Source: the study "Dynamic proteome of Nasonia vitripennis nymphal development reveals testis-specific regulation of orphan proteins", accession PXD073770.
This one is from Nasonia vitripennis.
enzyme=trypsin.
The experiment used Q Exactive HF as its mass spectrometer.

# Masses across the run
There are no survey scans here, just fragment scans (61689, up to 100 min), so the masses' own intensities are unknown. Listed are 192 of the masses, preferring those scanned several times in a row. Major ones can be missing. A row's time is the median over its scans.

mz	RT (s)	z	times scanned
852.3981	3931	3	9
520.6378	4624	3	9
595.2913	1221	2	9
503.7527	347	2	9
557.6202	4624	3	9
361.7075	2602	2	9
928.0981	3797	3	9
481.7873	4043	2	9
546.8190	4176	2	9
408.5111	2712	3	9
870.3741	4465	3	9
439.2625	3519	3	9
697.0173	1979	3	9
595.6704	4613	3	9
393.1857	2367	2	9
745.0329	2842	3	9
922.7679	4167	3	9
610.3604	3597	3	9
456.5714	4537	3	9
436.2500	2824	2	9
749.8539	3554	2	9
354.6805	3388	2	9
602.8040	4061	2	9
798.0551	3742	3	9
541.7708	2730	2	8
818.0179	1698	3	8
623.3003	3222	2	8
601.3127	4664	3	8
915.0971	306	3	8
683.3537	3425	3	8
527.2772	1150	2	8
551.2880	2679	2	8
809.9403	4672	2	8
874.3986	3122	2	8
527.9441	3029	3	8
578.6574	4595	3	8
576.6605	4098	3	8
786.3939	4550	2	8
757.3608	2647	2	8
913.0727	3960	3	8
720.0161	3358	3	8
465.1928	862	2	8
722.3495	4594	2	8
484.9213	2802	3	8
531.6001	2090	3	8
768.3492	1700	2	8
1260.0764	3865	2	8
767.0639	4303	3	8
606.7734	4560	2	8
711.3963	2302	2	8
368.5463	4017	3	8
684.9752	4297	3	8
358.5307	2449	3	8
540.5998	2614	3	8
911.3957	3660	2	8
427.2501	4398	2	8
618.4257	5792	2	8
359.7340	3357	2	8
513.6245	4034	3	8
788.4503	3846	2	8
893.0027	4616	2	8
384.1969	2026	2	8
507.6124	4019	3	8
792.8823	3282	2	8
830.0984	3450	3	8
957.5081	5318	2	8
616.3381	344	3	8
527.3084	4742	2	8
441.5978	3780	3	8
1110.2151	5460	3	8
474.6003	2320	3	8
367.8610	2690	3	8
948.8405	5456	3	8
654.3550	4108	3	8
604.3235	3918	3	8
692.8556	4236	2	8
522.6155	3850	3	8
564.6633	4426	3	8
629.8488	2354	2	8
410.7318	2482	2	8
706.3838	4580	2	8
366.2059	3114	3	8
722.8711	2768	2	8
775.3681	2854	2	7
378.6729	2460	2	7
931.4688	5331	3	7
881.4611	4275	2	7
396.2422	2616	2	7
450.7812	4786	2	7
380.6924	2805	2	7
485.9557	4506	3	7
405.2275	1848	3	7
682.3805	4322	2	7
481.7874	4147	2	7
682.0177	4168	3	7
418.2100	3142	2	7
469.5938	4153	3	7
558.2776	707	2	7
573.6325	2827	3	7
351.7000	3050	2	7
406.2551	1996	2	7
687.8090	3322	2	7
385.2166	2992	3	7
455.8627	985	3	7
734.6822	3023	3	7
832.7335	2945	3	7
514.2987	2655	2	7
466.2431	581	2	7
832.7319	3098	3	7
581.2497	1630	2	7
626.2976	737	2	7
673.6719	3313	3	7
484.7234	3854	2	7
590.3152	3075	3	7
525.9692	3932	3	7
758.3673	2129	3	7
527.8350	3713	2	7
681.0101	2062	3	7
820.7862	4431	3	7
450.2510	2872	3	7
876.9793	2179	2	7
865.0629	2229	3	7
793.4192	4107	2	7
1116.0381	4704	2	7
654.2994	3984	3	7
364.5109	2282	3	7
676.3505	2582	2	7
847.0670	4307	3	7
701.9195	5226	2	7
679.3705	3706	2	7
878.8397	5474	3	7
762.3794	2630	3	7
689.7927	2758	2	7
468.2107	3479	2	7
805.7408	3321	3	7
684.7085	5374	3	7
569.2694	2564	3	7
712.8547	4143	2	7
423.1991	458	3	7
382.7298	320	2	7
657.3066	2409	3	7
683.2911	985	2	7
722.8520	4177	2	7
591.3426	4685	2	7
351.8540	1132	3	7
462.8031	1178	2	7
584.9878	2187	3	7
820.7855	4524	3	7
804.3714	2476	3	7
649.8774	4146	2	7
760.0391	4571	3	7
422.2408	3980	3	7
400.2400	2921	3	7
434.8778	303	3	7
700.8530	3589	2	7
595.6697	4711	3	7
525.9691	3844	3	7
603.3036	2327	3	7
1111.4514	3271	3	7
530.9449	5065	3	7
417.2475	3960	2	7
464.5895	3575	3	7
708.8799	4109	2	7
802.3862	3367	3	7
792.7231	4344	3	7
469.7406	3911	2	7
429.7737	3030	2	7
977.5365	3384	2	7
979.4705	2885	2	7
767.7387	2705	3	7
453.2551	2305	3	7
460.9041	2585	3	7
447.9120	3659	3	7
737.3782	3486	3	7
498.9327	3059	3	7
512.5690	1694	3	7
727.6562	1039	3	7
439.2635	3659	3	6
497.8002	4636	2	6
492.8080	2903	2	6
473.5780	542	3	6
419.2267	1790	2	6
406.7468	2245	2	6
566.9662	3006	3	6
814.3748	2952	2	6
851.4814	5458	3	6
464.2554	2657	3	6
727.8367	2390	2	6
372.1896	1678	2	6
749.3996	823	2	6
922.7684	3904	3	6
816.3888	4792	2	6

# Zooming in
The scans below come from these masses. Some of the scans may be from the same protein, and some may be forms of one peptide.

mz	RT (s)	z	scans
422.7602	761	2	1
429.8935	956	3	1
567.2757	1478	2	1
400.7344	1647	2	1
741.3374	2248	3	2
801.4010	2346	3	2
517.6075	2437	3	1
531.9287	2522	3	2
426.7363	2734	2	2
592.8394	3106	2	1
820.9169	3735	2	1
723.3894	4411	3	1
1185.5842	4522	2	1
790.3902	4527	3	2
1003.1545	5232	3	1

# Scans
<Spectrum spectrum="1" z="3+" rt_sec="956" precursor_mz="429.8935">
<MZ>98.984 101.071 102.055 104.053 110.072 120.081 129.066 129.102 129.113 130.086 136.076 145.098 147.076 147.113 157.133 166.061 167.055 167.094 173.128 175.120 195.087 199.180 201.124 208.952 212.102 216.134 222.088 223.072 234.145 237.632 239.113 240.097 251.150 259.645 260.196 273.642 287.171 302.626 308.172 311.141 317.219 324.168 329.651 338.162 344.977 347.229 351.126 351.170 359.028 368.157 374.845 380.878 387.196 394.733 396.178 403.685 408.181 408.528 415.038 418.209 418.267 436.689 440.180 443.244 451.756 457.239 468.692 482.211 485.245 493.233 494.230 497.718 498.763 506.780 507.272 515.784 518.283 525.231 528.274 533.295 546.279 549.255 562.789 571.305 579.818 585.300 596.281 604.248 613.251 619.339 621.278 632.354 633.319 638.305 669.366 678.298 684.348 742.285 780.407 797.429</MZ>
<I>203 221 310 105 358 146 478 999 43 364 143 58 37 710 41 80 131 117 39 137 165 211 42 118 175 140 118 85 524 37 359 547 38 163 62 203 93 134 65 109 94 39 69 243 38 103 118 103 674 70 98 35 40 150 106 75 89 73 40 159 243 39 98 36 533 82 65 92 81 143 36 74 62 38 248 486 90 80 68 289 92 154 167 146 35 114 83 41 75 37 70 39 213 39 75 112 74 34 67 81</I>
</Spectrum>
Candidates:
* EQQNRVDALSK - 99%
From: 26S proteasome non-ATPase regulatory subunit 1 (100114985, A0A7M7LUF2)
Ion assignments: y1-H2O = 129.102 | y1 = 147.113 | b2-H2O = 240.097 | y8²⁺ = 451.756 | y2 = 234.145 | y9²⁺ = 515.784 | y1-NH3 = 130.086 | a1 = 102.055 | y5 = 533.295 | y9-NH3²⁺ = 507.272 | y4 = 418.267 | immonium Q = 101.071 | y7²⁺ = 394.733 | y10-NH3²⁺ = 571.305 | y2-H2O = 216.134 | y3 = 347.229 | NRVD internal = 485.245 | b3-H2O = 368.157 | y6-NH3²⁺ = 308.172 | immonium R = 129.113 | y4-NH3²⁺ = 201.124 | y6 = 632.354 | b5-H2O = 638.305 | y9-H2O²⁺ = 506.780 | y8-NH3²⁺ = 443.244 | y10²⁺ = 579.818
Likely co-fragmented peptide: THLGHEMMGM[Oxidation]K (3+), giving b2 = 239.113 | y3 = 351.170 | y4 = 482.211 | b5 = 546.279 | y5 = 613.251

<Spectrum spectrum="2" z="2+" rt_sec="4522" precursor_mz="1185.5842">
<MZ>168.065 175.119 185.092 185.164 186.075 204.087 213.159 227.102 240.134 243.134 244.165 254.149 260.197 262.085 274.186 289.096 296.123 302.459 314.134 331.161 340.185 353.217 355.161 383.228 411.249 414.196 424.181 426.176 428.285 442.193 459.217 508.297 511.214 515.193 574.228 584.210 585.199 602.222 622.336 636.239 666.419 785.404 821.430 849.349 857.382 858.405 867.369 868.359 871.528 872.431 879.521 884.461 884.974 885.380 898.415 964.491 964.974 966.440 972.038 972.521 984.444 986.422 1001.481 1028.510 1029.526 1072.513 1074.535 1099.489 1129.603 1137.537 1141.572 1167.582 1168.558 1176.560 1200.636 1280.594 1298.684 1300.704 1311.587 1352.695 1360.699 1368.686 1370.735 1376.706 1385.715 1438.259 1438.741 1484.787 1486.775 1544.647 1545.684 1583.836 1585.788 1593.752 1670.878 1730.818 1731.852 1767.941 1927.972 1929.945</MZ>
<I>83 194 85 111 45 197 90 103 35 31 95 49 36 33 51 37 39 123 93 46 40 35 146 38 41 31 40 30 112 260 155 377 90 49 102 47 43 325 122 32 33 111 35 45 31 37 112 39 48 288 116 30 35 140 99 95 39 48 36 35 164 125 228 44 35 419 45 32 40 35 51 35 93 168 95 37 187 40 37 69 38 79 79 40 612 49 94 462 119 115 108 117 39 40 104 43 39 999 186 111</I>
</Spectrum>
Candidates:
* SPEQC[Carbamidomethyl]PSVVSLLAESYNPHVR via the M+1 peak - 99%
From: 26S proteasome non-ATPase regulatory subunit 1 (100114985, A0A7M7LUF2)
Ion assignments: y16 = 1767.941 | y12 = 1385.715 | y13 = 1484.787 | y9 = 1072.513 | y4 = 508.297 | b5 = 602.222 | y7 = 872.431 | b4 = 442.193 | y8 = 1001.481 | y1 = 175.119 | y11 = 1298.684 | y17 = 1927.972 | parent-NH3²⁺ = 1176.560 | b9 = 984.444 | PEQ internal = 355.161 | b8 = 885.380 | y5 = 622.336 | y14 = 1583.836 | b8-H2O = 867.369 | y6 = 785.404 | y15 = 1670.878 | PE internal = 227.102 | a5 = 574.228 | y17²⁺ = 964.491 | b3 = 314.134 | y10-NH3 = 1168.558 | b2 = 185.092 | b13 = 1368.686 | y2 = 274.186 | y20²⁺ = 1141.572 | PEQC[Carbamidomethyl] internal = 515.193 | b9-H2O = 966.440 | b5-H2O = 584.210 | y18²⁺ = 1028.510 | b5-NH3 = 585.199 | b16-NH3 = 1730.818 | y3 = 411.249 | b4-H2O = 424.181 | b3-H2O = 296.123 | b8-NH3 = 868.359 | PSVV internal = 383.228 | QC[Carbamidomethyl] internal = 289.096 | y10-H2O = 1167.582 | a8 = 857.382 | a4 = 414.196 | y16²⁺ = 884.461

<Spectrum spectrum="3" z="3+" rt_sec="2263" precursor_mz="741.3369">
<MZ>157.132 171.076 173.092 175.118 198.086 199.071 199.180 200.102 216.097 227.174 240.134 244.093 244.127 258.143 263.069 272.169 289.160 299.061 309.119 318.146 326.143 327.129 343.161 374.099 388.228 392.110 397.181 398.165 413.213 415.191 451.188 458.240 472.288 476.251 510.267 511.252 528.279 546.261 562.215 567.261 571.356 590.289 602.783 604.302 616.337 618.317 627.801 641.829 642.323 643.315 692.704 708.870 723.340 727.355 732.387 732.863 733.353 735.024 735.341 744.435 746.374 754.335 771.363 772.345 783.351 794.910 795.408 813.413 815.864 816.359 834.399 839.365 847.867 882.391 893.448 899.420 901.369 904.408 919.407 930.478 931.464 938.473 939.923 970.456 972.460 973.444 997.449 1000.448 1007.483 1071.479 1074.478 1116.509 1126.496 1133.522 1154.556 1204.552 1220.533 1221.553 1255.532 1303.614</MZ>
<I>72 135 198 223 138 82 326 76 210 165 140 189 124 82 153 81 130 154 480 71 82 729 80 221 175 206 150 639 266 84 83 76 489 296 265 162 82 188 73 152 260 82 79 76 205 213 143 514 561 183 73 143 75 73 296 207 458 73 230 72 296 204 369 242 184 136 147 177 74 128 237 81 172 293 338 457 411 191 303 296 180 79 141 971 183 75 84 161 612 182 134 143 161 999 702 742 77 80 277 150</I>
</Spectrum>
Candidates:
* QSQAIEDM[Oxidation]VAYAQETQHEK - 99%
From: 26S proteasome non-ATPase regulatory subunit 1 (100114985, A0A7M7LUF2)
Ion assignments: y9 = 1133.522 | y8 = 970.456 | y10 = 1204.552 | b3-NH3 = 327.129 | b4-NH3 = 398.165 | y5 = 642.323 | y7 = 899.420 | b8-H2O = 901.369 | y6 = 771.363 | y7-NH3 = 882.391 | y3 = 413.213 | b5-H2O = 510.267 | b7 = 772.345 | parent-H2O³⁺ = 735.341 | EDM[Oxidation]-H2O internal = 374.099 | b2 = 216.097 | EDM[Oxidation] internal = 392.110 | b7-H2O = 754.335 | y15²⁺ = 904.408 | y13²⁺ = 783.351 | y11-H2O²⁺ = 643.315 | b10-H2O = 1071.479 | y14²⁺ = 847.867 | b5-NH3 = 511.252 | b9-H2O = 1000.448 | DM[Oxidation] internal = 263.069 | y9²⁺ = 567.261 | y11 = 1303.614 | b4-H2O = 397.181 | y9-NH3 = 1116.509 | y16²⁺ = 939.923 | b2-H2O = 198.086 | y14-CH4SO²⁺ isotope = 816.359 | b4 = 415.191 | b3-H2O = 326.143 | b2-NH3 = 199.071 | y2-H2O = 258.143 | b5 = 528.279 | y14-NH3²⁺ = 839.365 | y10²⁺ = 602.783 | QA internal = 200.102 | y14-CH4SO²⁺ = 815.864 | M[Oxidation]VA internal = 318.146
Likely co-fragmented peptide: AEKFNFQTEVNR (2+), giving y1 = 175.118 | y2 = 289.160 | y3 = 388.228 | b4 = 476.251 | b5 = 590.289 | y5 = 618.317 | y6 = 746.374 | y7 = 893.448 | y8 = 1007.483 | y9 = 1154.556

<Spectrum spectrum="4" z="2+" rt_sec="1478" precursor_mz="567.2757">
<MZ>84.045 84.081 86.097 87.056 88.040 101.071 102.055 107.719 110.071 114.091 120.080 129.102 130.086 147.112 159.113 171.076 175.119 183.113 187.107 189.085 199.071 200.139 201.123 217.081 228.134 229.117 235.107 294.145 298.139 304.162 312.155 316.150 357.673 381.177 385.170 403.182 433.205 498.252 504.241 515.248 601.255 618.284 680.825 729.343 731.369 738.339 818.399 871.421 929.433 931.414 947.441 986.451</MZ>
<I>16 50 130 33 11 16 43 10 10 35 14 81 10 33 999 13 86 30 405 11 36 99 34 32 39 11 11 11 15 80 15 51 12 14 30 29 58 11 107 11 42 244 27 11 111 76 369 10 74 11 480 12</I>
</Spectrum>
Candidates:
* SVESLNAEER - 99%
From: 26S proteasome non-ATPase regulatory subunit 1 (100114985, A0A7M7LUF2)
Ion assignments: a2 = 159.113 | y8 = 947.441 | b2 = 187.107 | y7 = 818.399 | y5 = 618.284 | immonium L/I = 86.097 | y6 = 731.369 | y4 = 504.241 | LN-CO internal = 200.139 | y1 = 175.119 | y2 = 304.162 | y8-H2O = 929.433 | y3 = 433.205 | b3 = 316.150 | immonium E = 102.055 | y5-NH3 = 601.255 | LN internal = 228.134 | ES-H2O internal = 199.071 | SL internal = 201.123 | immonium N = 87.056 | ES internal = 217.081 | b4-H2O = 385.170 | SL-H2O internal = 183.113 | b4 = 403.182 | immonium E-H2O = 84.045 | b3-H2O = 298.139 | y6-NH3²⁺ = 357.673 | VE internal = 229.117 | b5-H2O = 498.252 | y9-NH3²⁺ = 515.248 | ES-CO internal = 189.085

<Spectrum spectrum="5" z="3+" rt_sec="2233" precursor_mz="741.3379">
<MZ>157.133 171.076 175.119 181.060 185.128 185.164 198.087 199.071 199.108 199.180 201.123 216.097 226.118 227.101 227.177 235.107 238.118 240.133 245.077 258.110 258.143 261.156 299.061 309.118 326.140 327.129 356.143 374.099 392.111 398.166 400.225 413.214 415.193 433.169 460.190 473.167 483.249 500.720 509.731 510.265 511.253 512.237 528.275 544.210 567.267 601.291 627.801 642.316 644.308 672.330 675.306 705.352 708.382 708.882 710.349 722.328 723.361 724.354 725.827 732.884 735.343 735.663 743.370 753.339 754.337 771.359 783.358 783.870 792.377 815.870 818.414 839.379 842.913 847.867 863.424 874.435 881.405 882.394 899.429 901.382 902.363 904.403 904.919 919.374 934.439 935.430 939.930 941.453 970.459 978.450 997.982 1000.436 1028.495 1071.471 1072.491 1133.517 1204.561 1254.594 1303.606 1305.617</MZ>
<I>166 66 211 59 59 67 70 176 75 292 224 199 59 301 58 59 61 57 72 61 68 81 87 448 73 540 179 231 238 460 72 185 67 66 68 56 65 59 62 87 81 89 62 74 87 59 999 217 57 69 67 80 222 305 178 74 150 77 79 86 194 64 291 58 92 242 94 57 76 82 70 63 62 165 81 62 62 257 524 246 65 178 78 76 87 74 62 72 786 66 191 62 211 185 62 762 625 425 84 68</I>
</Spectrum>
Same precursor as scan 3. Shared peaks include scan 3's y9, y9²⁺, y10, y11, y13²⁺, y14²⁺, y15²⁺ and y16²⁺.
Candidates:
* QSQAIEDM[Oxidation]VAYAQETQHEK - 99%
From: 26S proteasome non-ATPase regulatory subunit 1 (100114985, A0A7M7LUF2)
Ion assignments: y8 = 970.459 | y9 = 1133.517 | y10 = 1204.561 | b3-NH3 = 327.129 | y7 = 899.429 | b4-NH3 = 398.166 | y7-NH3 = 882.394 | b8-H2O = 901.382 | y6 = 771.359 | EDM[Oxidation] internal = 392.111 | EDM[Oxidation]-H2O internal = 374.099 | y5 = 642.316 | b2 = 216.097 | parent-H2O³⁺ = 735.343 | b10-H2O = 1071.471 | y3 = 413.214 | y15²⁺ = 904.403 | b2-NH3 = 199.071 | AI-CO internal = 157.133 | y14²⁺ = 847.867 | y13²⁺ = 783.358 | b7-H2O = 754.337 | y9²⁺ = 567.267 | b5-H2O = 510.265 | y11 = 1303.606 | y14-CH4SO²⁺ = 815.870 | b5-NH3 = 511.253 | y12²⁺ = 725.827 | b8 = 919.374 | b3-H2O = 326.140 | ED internal = 245.077 | b2-H2O = 198.087 | y2-H2O = 258.143 | b4 = 415.193 | b8-NH3 = 902.363 | parent-NH3³⁺ = 735.663 | y16²⁺ = 939.930 | y7-H2O = 881.405 | b5 = 528.275 | b9-H2O = 1000.436 | QE internal = 258.110 | AI internal = 185.128 | AY internal = 235.107 | y6-H2O = 753.339
Likely co-fragmented peptide: IIPEEGVAAENPNK (2+), giving b2 = 227.177 | y2 = 261.156 | y5 = 601.291 | y6 = 672.330 | y7 = 743.370 | y10 = 1028.495 | y12 = 1254.594

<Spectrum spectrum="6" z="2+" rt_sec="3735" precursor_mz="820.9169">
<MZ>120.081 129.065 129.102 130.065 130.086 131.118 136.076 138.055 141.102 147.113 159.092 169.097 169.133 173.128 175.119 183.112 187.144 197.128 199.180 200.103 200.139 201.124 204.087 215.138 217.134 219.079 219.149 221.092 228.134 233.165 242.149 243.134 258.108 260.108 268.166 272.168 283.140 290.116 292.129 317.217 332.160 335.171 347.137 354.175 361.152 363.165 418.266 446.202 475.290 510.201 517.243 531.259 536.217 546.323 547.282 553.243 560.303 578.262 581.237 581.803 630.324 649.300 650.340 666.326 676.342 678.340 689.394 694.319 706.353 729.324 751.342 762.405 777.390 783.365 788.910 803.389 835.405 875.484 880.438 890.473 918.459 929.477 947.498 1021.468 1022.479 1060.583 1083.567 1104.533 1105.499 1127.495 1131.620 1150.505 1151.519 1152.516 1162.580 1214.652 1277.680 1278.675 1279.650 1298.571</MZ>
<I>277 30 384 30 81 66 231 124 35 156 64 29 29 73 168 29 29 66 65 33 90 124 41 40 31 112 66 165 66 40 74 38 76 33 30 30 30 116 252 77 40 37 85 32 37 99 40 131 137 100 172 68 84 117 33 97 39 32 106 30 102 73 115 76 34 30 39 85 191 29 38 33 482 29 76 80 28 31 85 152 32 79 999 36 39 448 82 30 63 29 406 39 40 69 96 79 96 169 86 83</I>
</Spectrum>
Candidates:
* YGAAM[Oxidation]ALGIAC[Carbamidomethyl]AGTGLK - 90%
From: 26S proteasome non-ATPase regulatory subunit 1 (100114985, A0A7M7LUF2)
Ion assignments: y10 = 947.498 | y8 = 777.390 | y11 = 1060.583 | y12 = 1131.620 | y1-H2O = 129.102 | b3 = 292.129 | immonium Y = 136.076 | y7 = 706.353 | b6-CH4SO = 517.243 | b2 = 221.092 | y1 = 147.113 | y9 = 890.473 | y5 = 475.290 | b5-CH4SO = 446.202 | y6 = 546.323 | AAM[Oxidation] internal = 290.116 | AM[Oxidation] internal = 219.079 | b6 = 581.237 | b7-CH4SO = 630.324 | b5 = 510.201 | b4 = 363.165 | a6 = 553.243 | GAAM[Oxidation] internal = 347.137 | b7 = 694.319 | y1-NH3 = 130.086 | y10-H2O = 929.477 | y13-CH4SO = 1214.652 | y3 = 317.217 | parent-CH4SO²⁺ = 788.910 | a7 = 666.326 | ALG internal = 242.149 | M[Oxidation]AL internal = 332.160 | y4 = 418.266 | b8 = 751.342 | a4 = 335.171 | AAM[Oxidation]A internal = 361.152 | GAA internal = 200.103 | GA internal = 129.065

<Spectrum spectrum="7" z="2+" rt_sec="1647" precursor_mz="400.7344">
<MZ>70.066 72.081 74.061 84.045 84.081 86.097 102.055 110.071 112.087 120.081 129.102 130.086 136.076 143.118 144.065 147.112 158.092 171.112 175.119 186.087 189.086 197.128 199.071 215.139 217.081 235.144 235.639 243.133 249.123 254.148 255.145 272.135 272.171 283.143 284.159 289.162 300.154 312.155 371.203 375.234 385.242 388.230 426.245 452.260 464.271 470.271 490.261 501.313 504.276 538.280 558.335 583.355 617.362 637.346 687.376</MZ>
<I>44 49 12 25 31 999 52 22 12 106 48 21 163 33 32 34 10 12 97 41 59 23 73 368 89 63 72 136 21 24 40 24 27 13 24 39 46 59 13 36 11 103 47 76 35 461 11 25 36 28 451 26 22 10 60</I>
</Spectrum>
Candidates:
* LEGIVNR - 99%
From: 26S proteasome non-ATPase regulatory subunit 1 (100114985, A0A7M7LUF2)
Ion assignments: immonium L/I = 86.097 | y5 = 558.335 | a2 = 215.139 | b2 = 243.133 | y3 = 388.230 | y1 = 175.119 | y6 = 687.376 | immonium E = 102.055 | immonium V = 72.081 | b3 = 300.154 | y2 = 289.162 | GI-CO internal = 143.118 | immonium E-H2O = 84.045 | y4 = 501.313 | y2-NH3 = 272.135 | y3-NH3 = 371.203 | GI internal = 171.112 | immonium R-NH3 = 112.087 | y1-NH3 = 158.092

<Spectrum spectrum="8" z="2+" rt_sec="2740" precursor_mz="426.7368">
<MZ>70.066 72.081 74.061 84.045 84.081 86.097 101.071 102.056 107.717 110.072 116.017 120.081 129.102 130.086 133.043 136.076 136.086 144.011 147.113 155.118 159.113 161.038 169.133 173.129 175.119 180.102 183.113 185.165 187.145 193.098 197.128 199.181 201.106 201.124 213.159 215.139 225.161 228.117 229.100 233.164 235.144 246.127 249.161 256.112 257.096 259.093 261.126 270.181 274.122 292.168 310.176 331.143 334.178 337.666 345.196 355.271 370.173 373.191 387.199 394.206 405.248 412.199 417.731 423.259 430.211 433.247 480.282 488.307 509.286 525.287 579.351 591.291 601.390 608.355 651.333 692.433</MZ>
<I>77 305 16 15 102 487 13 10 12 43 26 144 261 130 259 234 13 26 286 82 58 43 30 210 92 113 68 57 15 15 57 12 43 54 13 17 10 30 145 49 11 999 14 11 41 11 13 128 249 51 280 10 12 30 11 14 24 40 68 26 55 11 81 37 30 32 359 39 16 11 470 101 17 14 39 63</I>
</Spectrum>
Candidates:
* C[Carbamidomethyl]LVGLYK - 99%
From: 26S proteasome non-ATPase regulatory subunit 1 (100114985, A0A7M7LUF2)
Ion assignments: a2 = 246.127 | immonium L/I = 86.097 | y5 = 579.351 | y4 = 480.282 | immonium V = 72.081 | y1 = 147.113 | y2 = 310.176 | y1-H2O = 129.102 | a1 = 133.043 | b2 = 274.122 | immonium Y = 136.076 | y1-NH3 = 130.086 | LVG internal = 270.181 | immonium K-NH3 = 84.081 | parent-H2O²⁺ = 417.731 | y6 = 692.433 | LV-CO internal = 185.165 | y3-H2O = 405.248 | y2-H2O = 292.168 | b3 = 373.191 | y3 = 423.259 | VGLY internal = 433.247 | b4 = 430.211 | LV internal = 213.159 | GLY internal = 334.178 | b2-H2O = 256.112 | b4-H2O = 412.199 | b5-H2O = 525.287 | a3 = 345.196

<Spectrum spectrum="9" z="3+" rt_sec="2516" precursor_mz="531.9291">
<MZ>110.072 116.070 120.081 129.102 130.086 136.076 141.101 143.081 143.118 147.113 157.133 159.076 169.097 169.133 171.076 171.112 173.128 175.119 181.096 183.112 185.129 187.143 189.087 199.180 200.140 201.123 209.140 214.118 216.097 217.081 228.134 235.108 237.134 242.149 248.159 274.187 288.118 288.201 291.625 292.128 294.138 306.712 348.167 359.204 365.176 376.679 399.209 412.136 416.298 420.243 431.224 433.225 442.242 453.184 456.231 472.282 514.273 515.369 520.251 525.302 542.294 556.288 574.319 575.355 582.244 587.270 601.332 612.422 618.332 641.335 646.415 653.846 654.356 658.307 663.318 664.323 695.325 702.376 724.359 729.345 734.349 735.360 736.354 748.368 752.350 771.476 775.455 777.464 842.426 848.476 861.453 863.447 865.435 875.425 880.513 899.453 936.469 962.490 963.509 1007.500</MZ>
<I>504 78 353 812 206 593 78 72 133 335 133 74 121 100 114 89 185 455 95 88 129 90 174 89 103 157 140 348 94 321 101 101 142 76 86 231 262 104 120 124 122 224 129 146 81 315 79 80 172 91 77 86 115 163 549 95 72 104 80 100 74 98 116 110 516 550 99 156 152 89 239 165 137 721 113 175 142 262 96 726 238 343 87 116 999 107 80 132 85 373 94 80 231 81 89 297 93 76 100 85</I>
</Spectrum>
Candidates:
* HGGC[Carbamidomethyl]LGLGLAAMGSHR - 99%
From: 26S proteasome non-ATPase regulatory subunit 1 (100114985, A0A7M7LUF2)
Ion assignments: b8 = 752.350 | y7 = 729.345 | y6 = 658.307 | y5 = 587.270 | y4 = 456.231 | b6 = 582.244 | immonium H = 110.072 | y1 = 175.119 | b8²⁺ = 376.679 | y9 = 899.453 | b9 = 865.435 | b7 = 695.325 | b7²⁺ = 348.167 | y5²⁺ = 294.138 | b6²⁺ = 291.625 | y13-NH3²⁺ = 663.318 | GLG internal = 228.134 | a8 = 724.359 | b10 = 936.469 | b9²⁺ = 433.225 | y8 = 842.426 | b11 = 1007.500 | y7²⁺ = 365.176 | b4 = 412.136 | y3 = 399.209 | GLA internal = 242.149
Likely co-fragmented peptide: VTLM[Oxidation]EIPSR (2+), giving b2 = 201.123 | y3 = 359.204 | y5 = 601.332 | y6 = 748.368 | y7 = 861.453 | y8 = 962.490

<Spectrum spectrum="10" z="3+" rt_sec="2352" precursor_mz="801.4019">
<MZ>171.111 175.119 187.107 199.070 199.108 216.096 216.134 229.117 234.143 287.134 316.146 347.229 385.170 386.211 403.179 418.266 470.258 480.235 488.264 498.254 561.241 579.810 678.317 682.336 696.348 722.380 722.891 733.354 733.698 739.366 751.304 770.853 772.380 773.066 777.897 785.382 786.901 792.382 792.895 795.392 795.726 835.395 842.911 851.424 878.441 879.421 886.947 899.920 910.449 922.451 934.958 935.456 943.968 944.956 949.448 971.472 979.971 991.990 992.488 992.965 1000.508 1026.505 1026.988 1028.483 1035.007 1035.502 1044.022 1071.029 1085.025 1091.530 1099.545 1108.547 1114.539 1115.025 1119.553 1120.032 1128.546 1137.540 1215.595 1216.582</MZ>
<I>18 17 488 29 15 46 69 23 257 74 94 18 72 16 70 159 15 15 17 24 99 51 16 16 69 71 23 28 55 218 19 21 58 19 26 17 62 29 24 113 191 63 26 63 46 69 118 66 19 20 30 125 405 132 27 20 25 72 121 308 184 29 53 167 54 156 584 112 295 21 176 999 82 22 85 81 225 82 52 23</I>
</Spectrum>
Compared with scan 1, this peptide measures about 1114.53 Da heavier. Shared peaks include scan 1's y2, y3, y4 and y10²⁺.
Candidates:
* SVESLNAEEREQQNRVDALSK - 99%
From: 26S proteasome non-ATPase regulatory subunit 1 (100114985, A0A7M7LUF2)
Ion assignments: y19²⁺ = 1108.547 | y18²⁺ = 1044.022 | b2 = 187.107 | y16²⁺ = 943.968 | b17²⁺ = 992.965 | b19²⁺ = 1085.025 | y2 = 234.143 | b20²⁺ = 1128.546 | y19³⁺ = 739.366 | parent-NH3³⁺ = 795.726 | y17²⁺ = 1000.508 | y19-H2O²⁺ = 1099.545 | b18²⁺ = 1028.483 | y4 = 418.266 | y18-NH3²⁺ = 1035.502 | b16²⁺ = 935.456 | y17-NH3²⁺ isotope = 992.488 | y15²⁺ = 886.947 | parent-H2O³⁺ = 795.392 | b3 = 316.146 | b20-H2O²⁺ = 1119.553 | b20-NH3²⁺ = 1120.032 | y17-NH3²⁺ = 991.990 | b4-H2O = 385.170 | y12²⁺ = 722.380 | b4 = 403.179 | y18³⁺ = 696.348 | y2-H2O = 216.134 | y14²⁺ = 851.424 | y13²⁺ = 786.901 | y18-H2O²⁺ = 1035.007 | y10²⁺ = 579.810 | y15-NH3²⁺ = 878.441 | y16-H2O²⁺ = 934.958 | y14-NH3²⁺ = 842.911 | y13-H2O²⁺ = 777.897 | b5-H2O = 498.254 | VE internal = 229.117 | y3 = 347.229 | b12-NH3²⁺ = 678.317

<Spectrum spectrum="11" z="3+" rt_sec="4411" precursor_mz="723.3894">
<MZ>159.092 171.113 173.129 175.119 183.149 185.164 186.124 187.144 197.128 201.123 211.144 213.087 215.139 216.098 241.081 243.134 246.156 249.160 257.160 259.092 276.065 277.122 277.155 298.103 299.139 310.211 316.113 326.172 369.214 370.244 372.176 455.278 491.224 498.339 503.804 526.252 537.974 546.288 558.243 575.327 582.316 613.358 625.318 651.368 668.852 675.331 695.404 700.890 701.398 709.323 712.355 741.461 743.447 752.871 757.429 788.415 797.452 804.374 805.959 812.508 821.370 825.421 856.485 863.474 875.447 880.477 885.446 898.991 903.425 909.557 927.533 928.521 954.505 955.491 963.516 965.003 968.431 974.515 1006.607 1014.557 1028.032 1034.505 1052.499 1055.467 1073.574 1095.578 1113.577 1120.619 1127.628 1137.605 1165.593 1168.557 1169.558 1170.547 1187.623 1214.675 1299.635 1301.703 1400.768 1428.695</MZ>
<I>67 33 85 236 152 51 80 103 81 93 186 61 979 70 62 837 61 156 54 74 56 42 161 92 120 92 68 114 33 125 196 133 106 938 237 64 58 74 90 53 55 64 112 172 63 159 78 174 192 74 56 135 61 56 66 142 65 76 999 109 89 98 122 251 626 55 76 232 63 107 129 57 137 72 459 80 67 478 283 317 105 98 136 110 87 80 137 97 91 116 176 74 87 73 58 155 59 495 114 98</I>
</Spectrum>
Candidates:
* LEEADPLVSSLSADKDPILR - 99%
From: 26S proteasome non-ATPase regulatory subunit 1 (100114985, A0A7M7LUF2)
Ion assignments: y15²⁺ = 805.959 | a2 = 215.139 | y4 = 498.339 | b2 = 243.134 | y12 = 1301.703 | y18²⁺ = 963.516 | y9 = 1014.557 | y16²⁺ = 863.474 | y1 = 175.119 | y17²⁺ = 898.991 | b3 = 372.176 | y13²⁺ isotope = 701.398 | PL internal = 211.144 | y13²⁺ = 700.890 | y11 = 1214.675 | PL-CO internal = 183.149 | y18-H2O²⁺ = 954.505 | y6 = 741.461 | y8 = 927.533 | y7 = 856.485 | y13 = 1400.768 | DPL internal = 326.172 | y19²⁺ = 1028.032 | SL internal = 201.123 | PLV internal = 310.211 | EAD-H2O internal = 298.103 | b5 = 558.243 | SL-CO internal = 173.129 | EE internal = 259.092 | EAD internal = 316.113 | y14²⁺ = 757.429 | y15-NH3²⁺ = 797.452 | EE-H2O internal = 241.081 | DP internal = 213.087

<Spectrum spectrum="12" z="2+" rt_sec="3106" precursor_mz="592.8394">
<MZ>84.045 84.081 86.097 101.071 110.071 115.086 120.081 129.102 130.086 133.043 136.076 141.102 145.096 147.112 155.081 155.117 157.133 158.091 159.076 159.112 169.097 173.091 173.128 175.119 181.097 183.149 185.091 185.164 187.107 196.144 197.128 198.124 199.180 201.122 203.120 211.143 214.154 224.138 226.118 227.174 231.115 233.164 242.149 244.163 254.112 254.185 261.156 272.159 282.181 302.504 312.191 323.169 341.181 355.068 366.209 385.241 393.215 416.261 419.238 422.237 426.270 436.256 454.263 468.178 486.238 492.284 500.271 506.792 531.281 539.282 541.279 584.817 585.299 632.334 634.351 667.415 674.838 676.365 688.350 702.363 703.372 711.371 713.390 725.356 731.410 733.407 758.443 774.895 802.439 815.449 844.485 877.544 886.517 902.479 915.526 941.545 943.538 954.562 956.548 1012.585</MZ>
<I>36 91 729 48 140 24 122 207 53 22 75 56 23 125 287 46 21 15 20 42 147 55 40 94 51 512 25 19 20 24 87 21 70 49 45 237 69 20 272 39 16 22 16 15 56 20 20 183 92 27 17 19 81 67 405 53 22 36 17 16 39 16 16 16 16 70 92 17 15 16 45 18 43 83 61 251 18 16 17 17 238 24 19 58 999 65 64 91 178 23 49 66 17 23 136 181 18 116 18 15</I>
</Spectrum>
Candidates:
* ATAPIPGALM[Oxidation]VK - 99%
From: 26S proteasome non-ATPase regulatory subunit 1 (100114985, A0A7M7LUF2)
Ion assignments: y7 = 731.410 | immonium L/I = 86.097 | PI-CO internal = 183.149 | y7²⁺ = 366.209 | b2-H2O = 155.081 | b3-H2O = 226.118 | y7-CH4SO = 667.415 | PI internal = 211.143 | y1-H2O = 129.102 | y9 = 941.545 | AP internal = 169.097 | y1 = 147.112 | API internal = 282.181 | immonium K-NH3 = 84.081 | b4 = 341.181 | y9-CH4SO = 877.544 | y6 = 634.351 | AP-CO internal = 141.102 | b2 = 173.091 | y1-NH3 = 130.086 | y8 = 844.485 | a5 = 426.270 | a2 = 145.096 | y3 = 393.215 | b4-H2O = 323.169 | y10²⁺ = 506.792 | PGALM[Oxidation] internal = 486.238 | GAL internal = 242.149 | b5 = 454.263 | b5-H2O = 436.256 | y10 = 1012.585

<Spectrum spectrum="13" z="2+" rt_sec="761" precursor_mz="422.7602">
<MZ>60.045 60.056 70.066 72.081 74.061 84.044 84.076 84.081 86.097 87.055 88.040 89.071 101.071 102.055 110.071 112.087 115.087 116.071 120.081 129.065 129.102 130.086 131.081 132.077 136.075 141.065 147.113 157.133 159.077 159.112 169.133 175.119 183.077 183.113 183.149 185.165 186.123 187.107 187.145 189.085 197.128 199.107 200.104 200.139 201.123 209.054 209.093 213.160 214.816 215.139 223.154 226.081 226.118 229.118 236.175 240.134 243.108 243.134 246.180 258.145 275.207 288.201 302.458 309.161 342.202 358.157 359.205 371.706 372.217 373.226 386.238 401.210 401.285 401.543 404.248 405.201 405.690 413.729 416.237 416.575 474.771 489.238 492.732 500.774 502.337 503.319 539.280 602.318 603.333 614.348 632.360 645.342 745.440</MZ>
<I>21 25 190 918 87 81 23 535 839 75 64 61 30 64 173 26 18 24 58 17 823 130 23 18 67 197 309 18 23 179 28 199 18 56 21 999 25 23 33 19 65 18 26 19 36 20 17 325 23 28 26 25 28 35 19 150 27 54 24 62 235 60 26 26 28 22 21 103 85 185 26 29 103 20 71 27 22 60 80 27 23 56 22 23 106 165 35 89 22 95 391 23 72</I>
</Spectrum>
Candidates:
* VLEVEKK - 99%
From: 26S proteasome non-ATPase regulatory subunit 1 (100114985, A0A7M7LUF2)
Ion assignments: a2 = 185.165 | immonium V = 72.081 | immonium L/I = 86.097 | y1-H2O = 129.102 | immonium K-NH3 = 84.081 | y5 = 632.360 | b2 = 213.160 | y1 = 147.113 | y2 = 275.207 | y6²⁺ = 373.226 | y4 = 503.319 | EK-H2O internal = 240.134 | y1-NH3 = 130.086 | y5-H2O = 614.348 | immonium E-H2O = 84.044 | y6 = 745.440 | y3 = 404.248 | immonium E = 102.055 | EK internal = 258.145 | LE internal = 243.134 | EV-CO internal = 201.123 | EV internal = 229.118 | b3 = 342.202 | LE-CO internal = 215.139 | y3-H2O = 386.238

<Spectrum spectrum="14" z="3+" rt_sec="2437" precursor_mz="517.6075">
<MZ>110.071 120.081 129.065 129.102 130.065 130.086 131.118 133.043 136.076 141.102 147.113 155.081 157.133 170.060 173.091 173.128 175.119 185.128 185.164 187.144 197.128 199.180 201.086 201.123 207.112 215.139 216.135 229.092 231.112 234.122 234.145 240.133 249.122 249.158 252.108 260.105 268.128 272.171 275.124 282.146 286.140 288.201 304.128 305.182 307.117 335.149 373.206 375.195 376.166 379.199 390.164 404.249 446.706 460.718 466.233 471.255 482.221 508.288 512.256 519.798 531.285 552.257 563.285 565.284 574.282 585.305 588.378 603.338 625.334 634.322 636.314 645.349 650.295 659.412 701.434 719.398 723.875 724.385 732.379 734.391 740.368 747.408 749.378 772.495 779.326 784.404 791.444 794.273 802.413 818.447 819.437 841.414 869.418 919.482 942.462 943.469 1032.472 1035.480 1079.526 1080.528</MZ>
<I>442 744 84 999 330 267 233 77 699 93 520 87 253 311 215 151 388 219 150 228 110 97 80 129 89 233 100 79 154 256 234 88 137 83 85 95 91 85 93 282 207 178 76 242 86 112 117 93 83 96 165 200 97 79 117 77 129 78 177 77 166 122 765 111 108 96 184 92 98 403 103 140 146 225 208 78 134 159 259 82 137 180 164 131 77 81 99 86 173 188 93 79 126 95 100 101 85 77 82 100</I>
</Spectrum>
Candidates:
* NFNHHELAALVASK - 99%
From: 26S proteasome non-ATPase regulatory subunit 1 (100114985, A0A7M7LUF2)
Ion assignments: y1-H2O = 129.102 | immonium F = 120.081 | y1 = 147.113 | immonium H = 110.071 | y1-NH3 = 130.086 | a2 = 234.122 | y3 = 305.182 | y2 = 234.145 | y7 = 659.412 | y4 = 404.249 | y6 = 588.378 | b6²⁺ = 390.164 | y12²⁺ = 645.349 | y8 = 772.495 | b8²⁺ = 482.221 | b10-H2O²⁺ = 565.284 | b10²⁺ = 574.282 | y2-H2O = 216.135 | b7²⁺ = 446.706 | b3 = 376.166 | b6 = 779.326 | y10²⁺ = 519.798
Likely co-fragmented peptide: MQKEITALAPSTMK (3+), giving b2 = 260.105 | y3 = 379.199 | y4 = 466.233 | y5 = 563.285 | y6 = 634.322 | y7 = 747.408 | b7 = 802.413 | y8 = 818.447

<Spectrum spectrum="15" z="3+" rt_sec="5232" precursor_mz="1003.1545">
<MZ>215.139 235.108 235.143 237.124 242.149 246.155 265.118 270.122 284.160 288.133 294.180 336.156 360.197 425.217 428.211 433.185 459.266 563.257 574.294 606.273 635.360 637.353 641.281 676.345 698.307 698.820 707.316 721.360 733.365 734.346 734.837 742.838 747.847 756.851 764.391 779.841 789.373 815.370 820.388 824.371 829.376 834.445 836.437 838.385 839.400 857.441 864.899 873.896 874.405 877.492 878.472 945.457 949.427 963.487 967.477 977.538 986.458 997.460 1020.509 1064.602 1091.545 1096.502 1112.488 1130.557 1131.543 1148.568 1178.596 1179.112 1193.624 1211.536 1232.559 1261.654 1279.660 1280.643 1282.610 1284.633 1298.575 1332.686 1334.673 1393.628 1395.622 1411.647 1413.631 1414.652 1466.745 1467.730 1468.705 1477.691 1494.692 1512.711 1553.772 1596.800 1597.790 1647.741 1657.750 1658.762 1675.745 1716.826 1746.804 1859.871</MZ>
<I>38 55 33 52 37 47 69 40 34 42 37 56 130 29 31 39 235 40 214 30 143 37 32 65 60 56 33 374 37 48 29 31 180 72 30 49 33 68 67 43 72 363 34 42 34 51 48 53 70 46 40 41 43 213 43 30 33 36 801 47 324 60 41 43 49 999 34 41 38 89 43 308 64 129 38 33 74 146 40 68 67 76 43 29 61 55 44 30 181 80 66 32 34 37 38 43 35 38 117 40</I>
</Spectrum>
Candidates:
* VYYHLGSFEDSLTYALGAGELFDVNAR - 99%
From: 26S proteasome non-ATPase regulatory subunit 1 (100114985, A0A7M7LUF2)
Ion assignments: y11 = 1148.568 | y9 = 1020.509 | y6 = 721.360 | y7 = 834.445 | y10 = 1091.545 | y12 = 1261.654 | y4 = 459.266 | y5 = 574.294 | y8 = 963.487 | b13-H2O = 1494.692 | b13-H2O²⁺ = 747.847 | y13 = 1332.686 | y3 = 360.197 | b15 = 1746.804 | b10 = 1211.536 | b13 = 1512.711 | b12 = 1411.647 | b11 = 1298.575 | b13²⁺ = 756.851 | b14-H2O²⁺ = 829.376 | b15²⁺ isotope = 874.405 | TY internal = 265.118 | b12-H2O = 1393.628 | b7 = 820.388 | b5 = 676.345 | b9 = 1096.502 | TYA internal = 336.156 | SF internal = 235.108 | b15²⁺ = 873.896 | TY-CO internal = 237.124 | y11-NH3 = 1131.543 | b15-H2O²⁺ = 864.899 | y2 = 246.155 | b8 = 967.477 | b14-H2O isotope = 1658.762 | y11-H2O = 1130.557 | b14²⁺ = 838.385 | b16 = 1859.871 | b4 = 563.257 | b14-H2O = 1657.750 | y24-H2O²⁺ = 1282.610 | LT internal = 215.139 | ALG internal = 242.149 | b6 = 733.365 | b14 = 1675.745 | y15 isotope = 1597.790 | a2 = 235.143 | y15 = 1596.800 | b10²⁺ = 606.273

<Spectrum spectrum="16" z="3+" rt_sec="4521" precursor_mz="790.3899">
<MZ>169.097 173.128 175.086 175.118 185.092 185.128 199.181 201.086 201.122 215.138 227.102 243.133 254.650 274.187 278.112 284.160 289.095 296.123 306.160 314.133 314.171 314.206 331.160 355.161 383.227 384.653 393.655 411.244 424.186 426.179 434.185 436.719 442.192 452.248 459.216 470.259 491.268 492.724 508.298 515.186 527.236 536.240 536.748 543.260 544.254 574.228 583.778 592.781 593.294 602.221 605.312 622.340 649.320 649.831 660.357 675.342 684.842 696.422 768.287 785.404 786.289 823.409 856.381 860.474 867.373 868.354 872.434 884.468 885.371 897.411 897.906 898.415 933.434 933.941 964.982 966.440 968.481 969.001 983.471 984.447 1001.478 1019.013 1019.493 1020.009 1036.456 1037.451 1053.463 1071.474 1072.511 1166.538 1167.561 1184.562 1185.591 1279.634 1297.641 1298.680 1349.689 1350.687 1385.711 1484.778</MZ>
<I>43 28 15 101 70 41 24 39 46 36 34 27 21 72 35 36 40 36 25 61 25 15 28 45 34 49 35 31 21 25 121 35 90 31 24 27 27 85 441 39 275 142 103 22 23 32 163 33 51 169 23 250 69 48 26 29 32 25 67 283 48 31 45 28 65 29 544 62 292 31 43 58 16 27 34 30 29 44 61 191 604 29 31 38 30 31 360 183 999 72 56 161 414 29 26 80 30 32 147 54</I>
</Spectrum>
Candidates:
* SPEQC[Carbamidomethyl]PSVVSLLAESYNPHVR - 80%
* PSEQC[Carbamidomethyl]PSVVSLLAESYNPHVR - 15%
From: 26S proteasome non-ATPase regulatory subunit 1 (100114985, A0A7M7LUF2), if the peptide is right
Ion assignments for the leading candidate: y9 = 1072.511 | y8 = 1001.478 | y7 = 872.434 | y4 = 508.298 | y10 = 1185.591 | b10-H2O = 1053.463 | b8 = 885.371 | y6 = 785.404 | y5 = 622.340 | b9 = 984.447 | b10 = 1071.474 | b5 = 602.221 | b11 = 1184.562 | y12 = 1385.711 | y1 = 175.118 | b4 = 442.192 | y8-NH3²⁺ = 492.724 | y11 = 1298.680 | b11-H2O = 1166.538 | y2 = 274.187 | b2 = 185.092 | b7-H2O = 768.287 | y16²⁺ = 884.468 | b3 = 314.133 | y8-H2O = 983.471 | y13 = 1484.778 | SL internal = 201.122 | PEQ internal = 355.161 | LA internal = 185.128 | QC[Carbamidomethyl] internal = 289.095 | PEQC[Carbamidomethyl] internal = 515.186 | AE internal = 201.086 | y18-NH3²⁺ = 1020.009 | b3-H2O = 296.123 | PSV internal = 284.160 | YN internal = 278.112 | y7²⁺ = 436.719 | PE internal = 227.102 | PSVV internal = 383.227 | a5 = 574.228 | y12-NH3²⁺ = 684.842 | y3 = 411.244 | b9-H2O = 966.440 | b8-NH3 = 868.354 | b12-H2O = 1279.634 | SL-CO internal = 173.128 | y4-NH3 = 491.268 | PSVVS internal = 470.259 | b12 = 1297.641 | LAE internal = 314.171 | y5-NH3 = 605.312 | b4-H2O = 424.186 | y4²⁺ = 254.650 | SLL internal = 314.206

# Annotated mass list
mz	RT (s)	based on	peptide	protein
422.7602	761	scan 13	VLEVEKK	26S proteasome non-ATPase regulatory subunit 1 (A0A7M7LUF2)
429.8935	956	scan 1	EQQNRVDALSK	26S proteasome non-ATPase regulatory subunit 1 (A0A7M7LUF2)
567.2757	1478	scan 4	SVESLNAEER	26S proteasome non-ATPase regulatory subunit 1 (A0A7M7LUF2)
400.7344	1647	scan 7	LEGIVNR	26S proteasome non-ATPase regulatory subunit 1 (A0A7M7LUF2)
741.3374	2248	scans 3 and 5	QSQAIEDM[Oxidation]VAYAQETQHEK	26S proteasome non-ATPase regulatory subunit 1 (A0A7M7LUF2)
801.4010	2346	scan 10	SVESLNAEEREQQNRVDALSK	26S proteasome non-ATPase regulatory subunit 1 (A0A7M7LUF2)
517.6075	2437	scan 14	NFNHHELAALVASK	26S proteasome non-ATPase regulatory subunit 1 (A0A7M7LUF2)
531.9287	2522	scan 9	HGGC[Carbamidomethyl]LGLGLAAMGSHR	26S proteasome non-ATPase regulatory subunit 1 (A0A7M7LUF2)
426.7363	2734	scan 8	C[Carbamidomethyl]LVGLYK	26S proteasome non-ATPase regulatory subunit 1 (A0A7M7LUF2)
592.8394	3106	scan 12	ATAPIPGALM[Oxidation]VK	26S proteasome non-ATPase regulatory subunit 1 (A0A7M7LUF2)
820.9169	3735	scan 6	YGAAM[Oxidation]ALGIAC[Carbamidomethyl]AGTGLK	26S proteasome non-ATPase regulatory subunit 1 (A0A7M7LUF2)
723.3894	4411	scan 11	LEEADPLVSSLSADKDPILR	26S proteasome non-ATPase regulatory subunit 1 (A0A7M7LUF2)
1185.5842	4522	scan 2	SPEQC[Carbamidomethyl]PSVVSLLAESYNPHVR via the M+1 peak	26S proteasome non-ATPase regulatory subunit 1 (A0A7M7LUF2)
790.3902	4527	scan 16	SPEQC[Carbamidomethyl]PSVVSLLAESYNPHVR (uncertain)	26S proteasome non-ATPase regulatory subunit 1 (A0A7M7LUF2), if the peptide is right
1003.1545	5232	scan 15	VYYHLGSFEDSLTYALGAGELFDVNAR	26S proteasome non-ATPase regulatory subunit 1 (A0A7M7LUF2)

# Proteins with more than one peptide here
- Scans 1, 2, 3, 4, 5, 6, 7, 8, 9, 10, 11, 12, 13, 14 and 15: 14 peptides of 26S proteasome non-ATPase regulatory subunit 1 (100114985, A0A7M7LUF2). These scans cover residues 54-94, 114-120, 132-138, 202-208, 274-285, 325-345, 493-508, 543-561, 578-597 and 647-684 of its 1008 residues. Scan 16 may belong here too.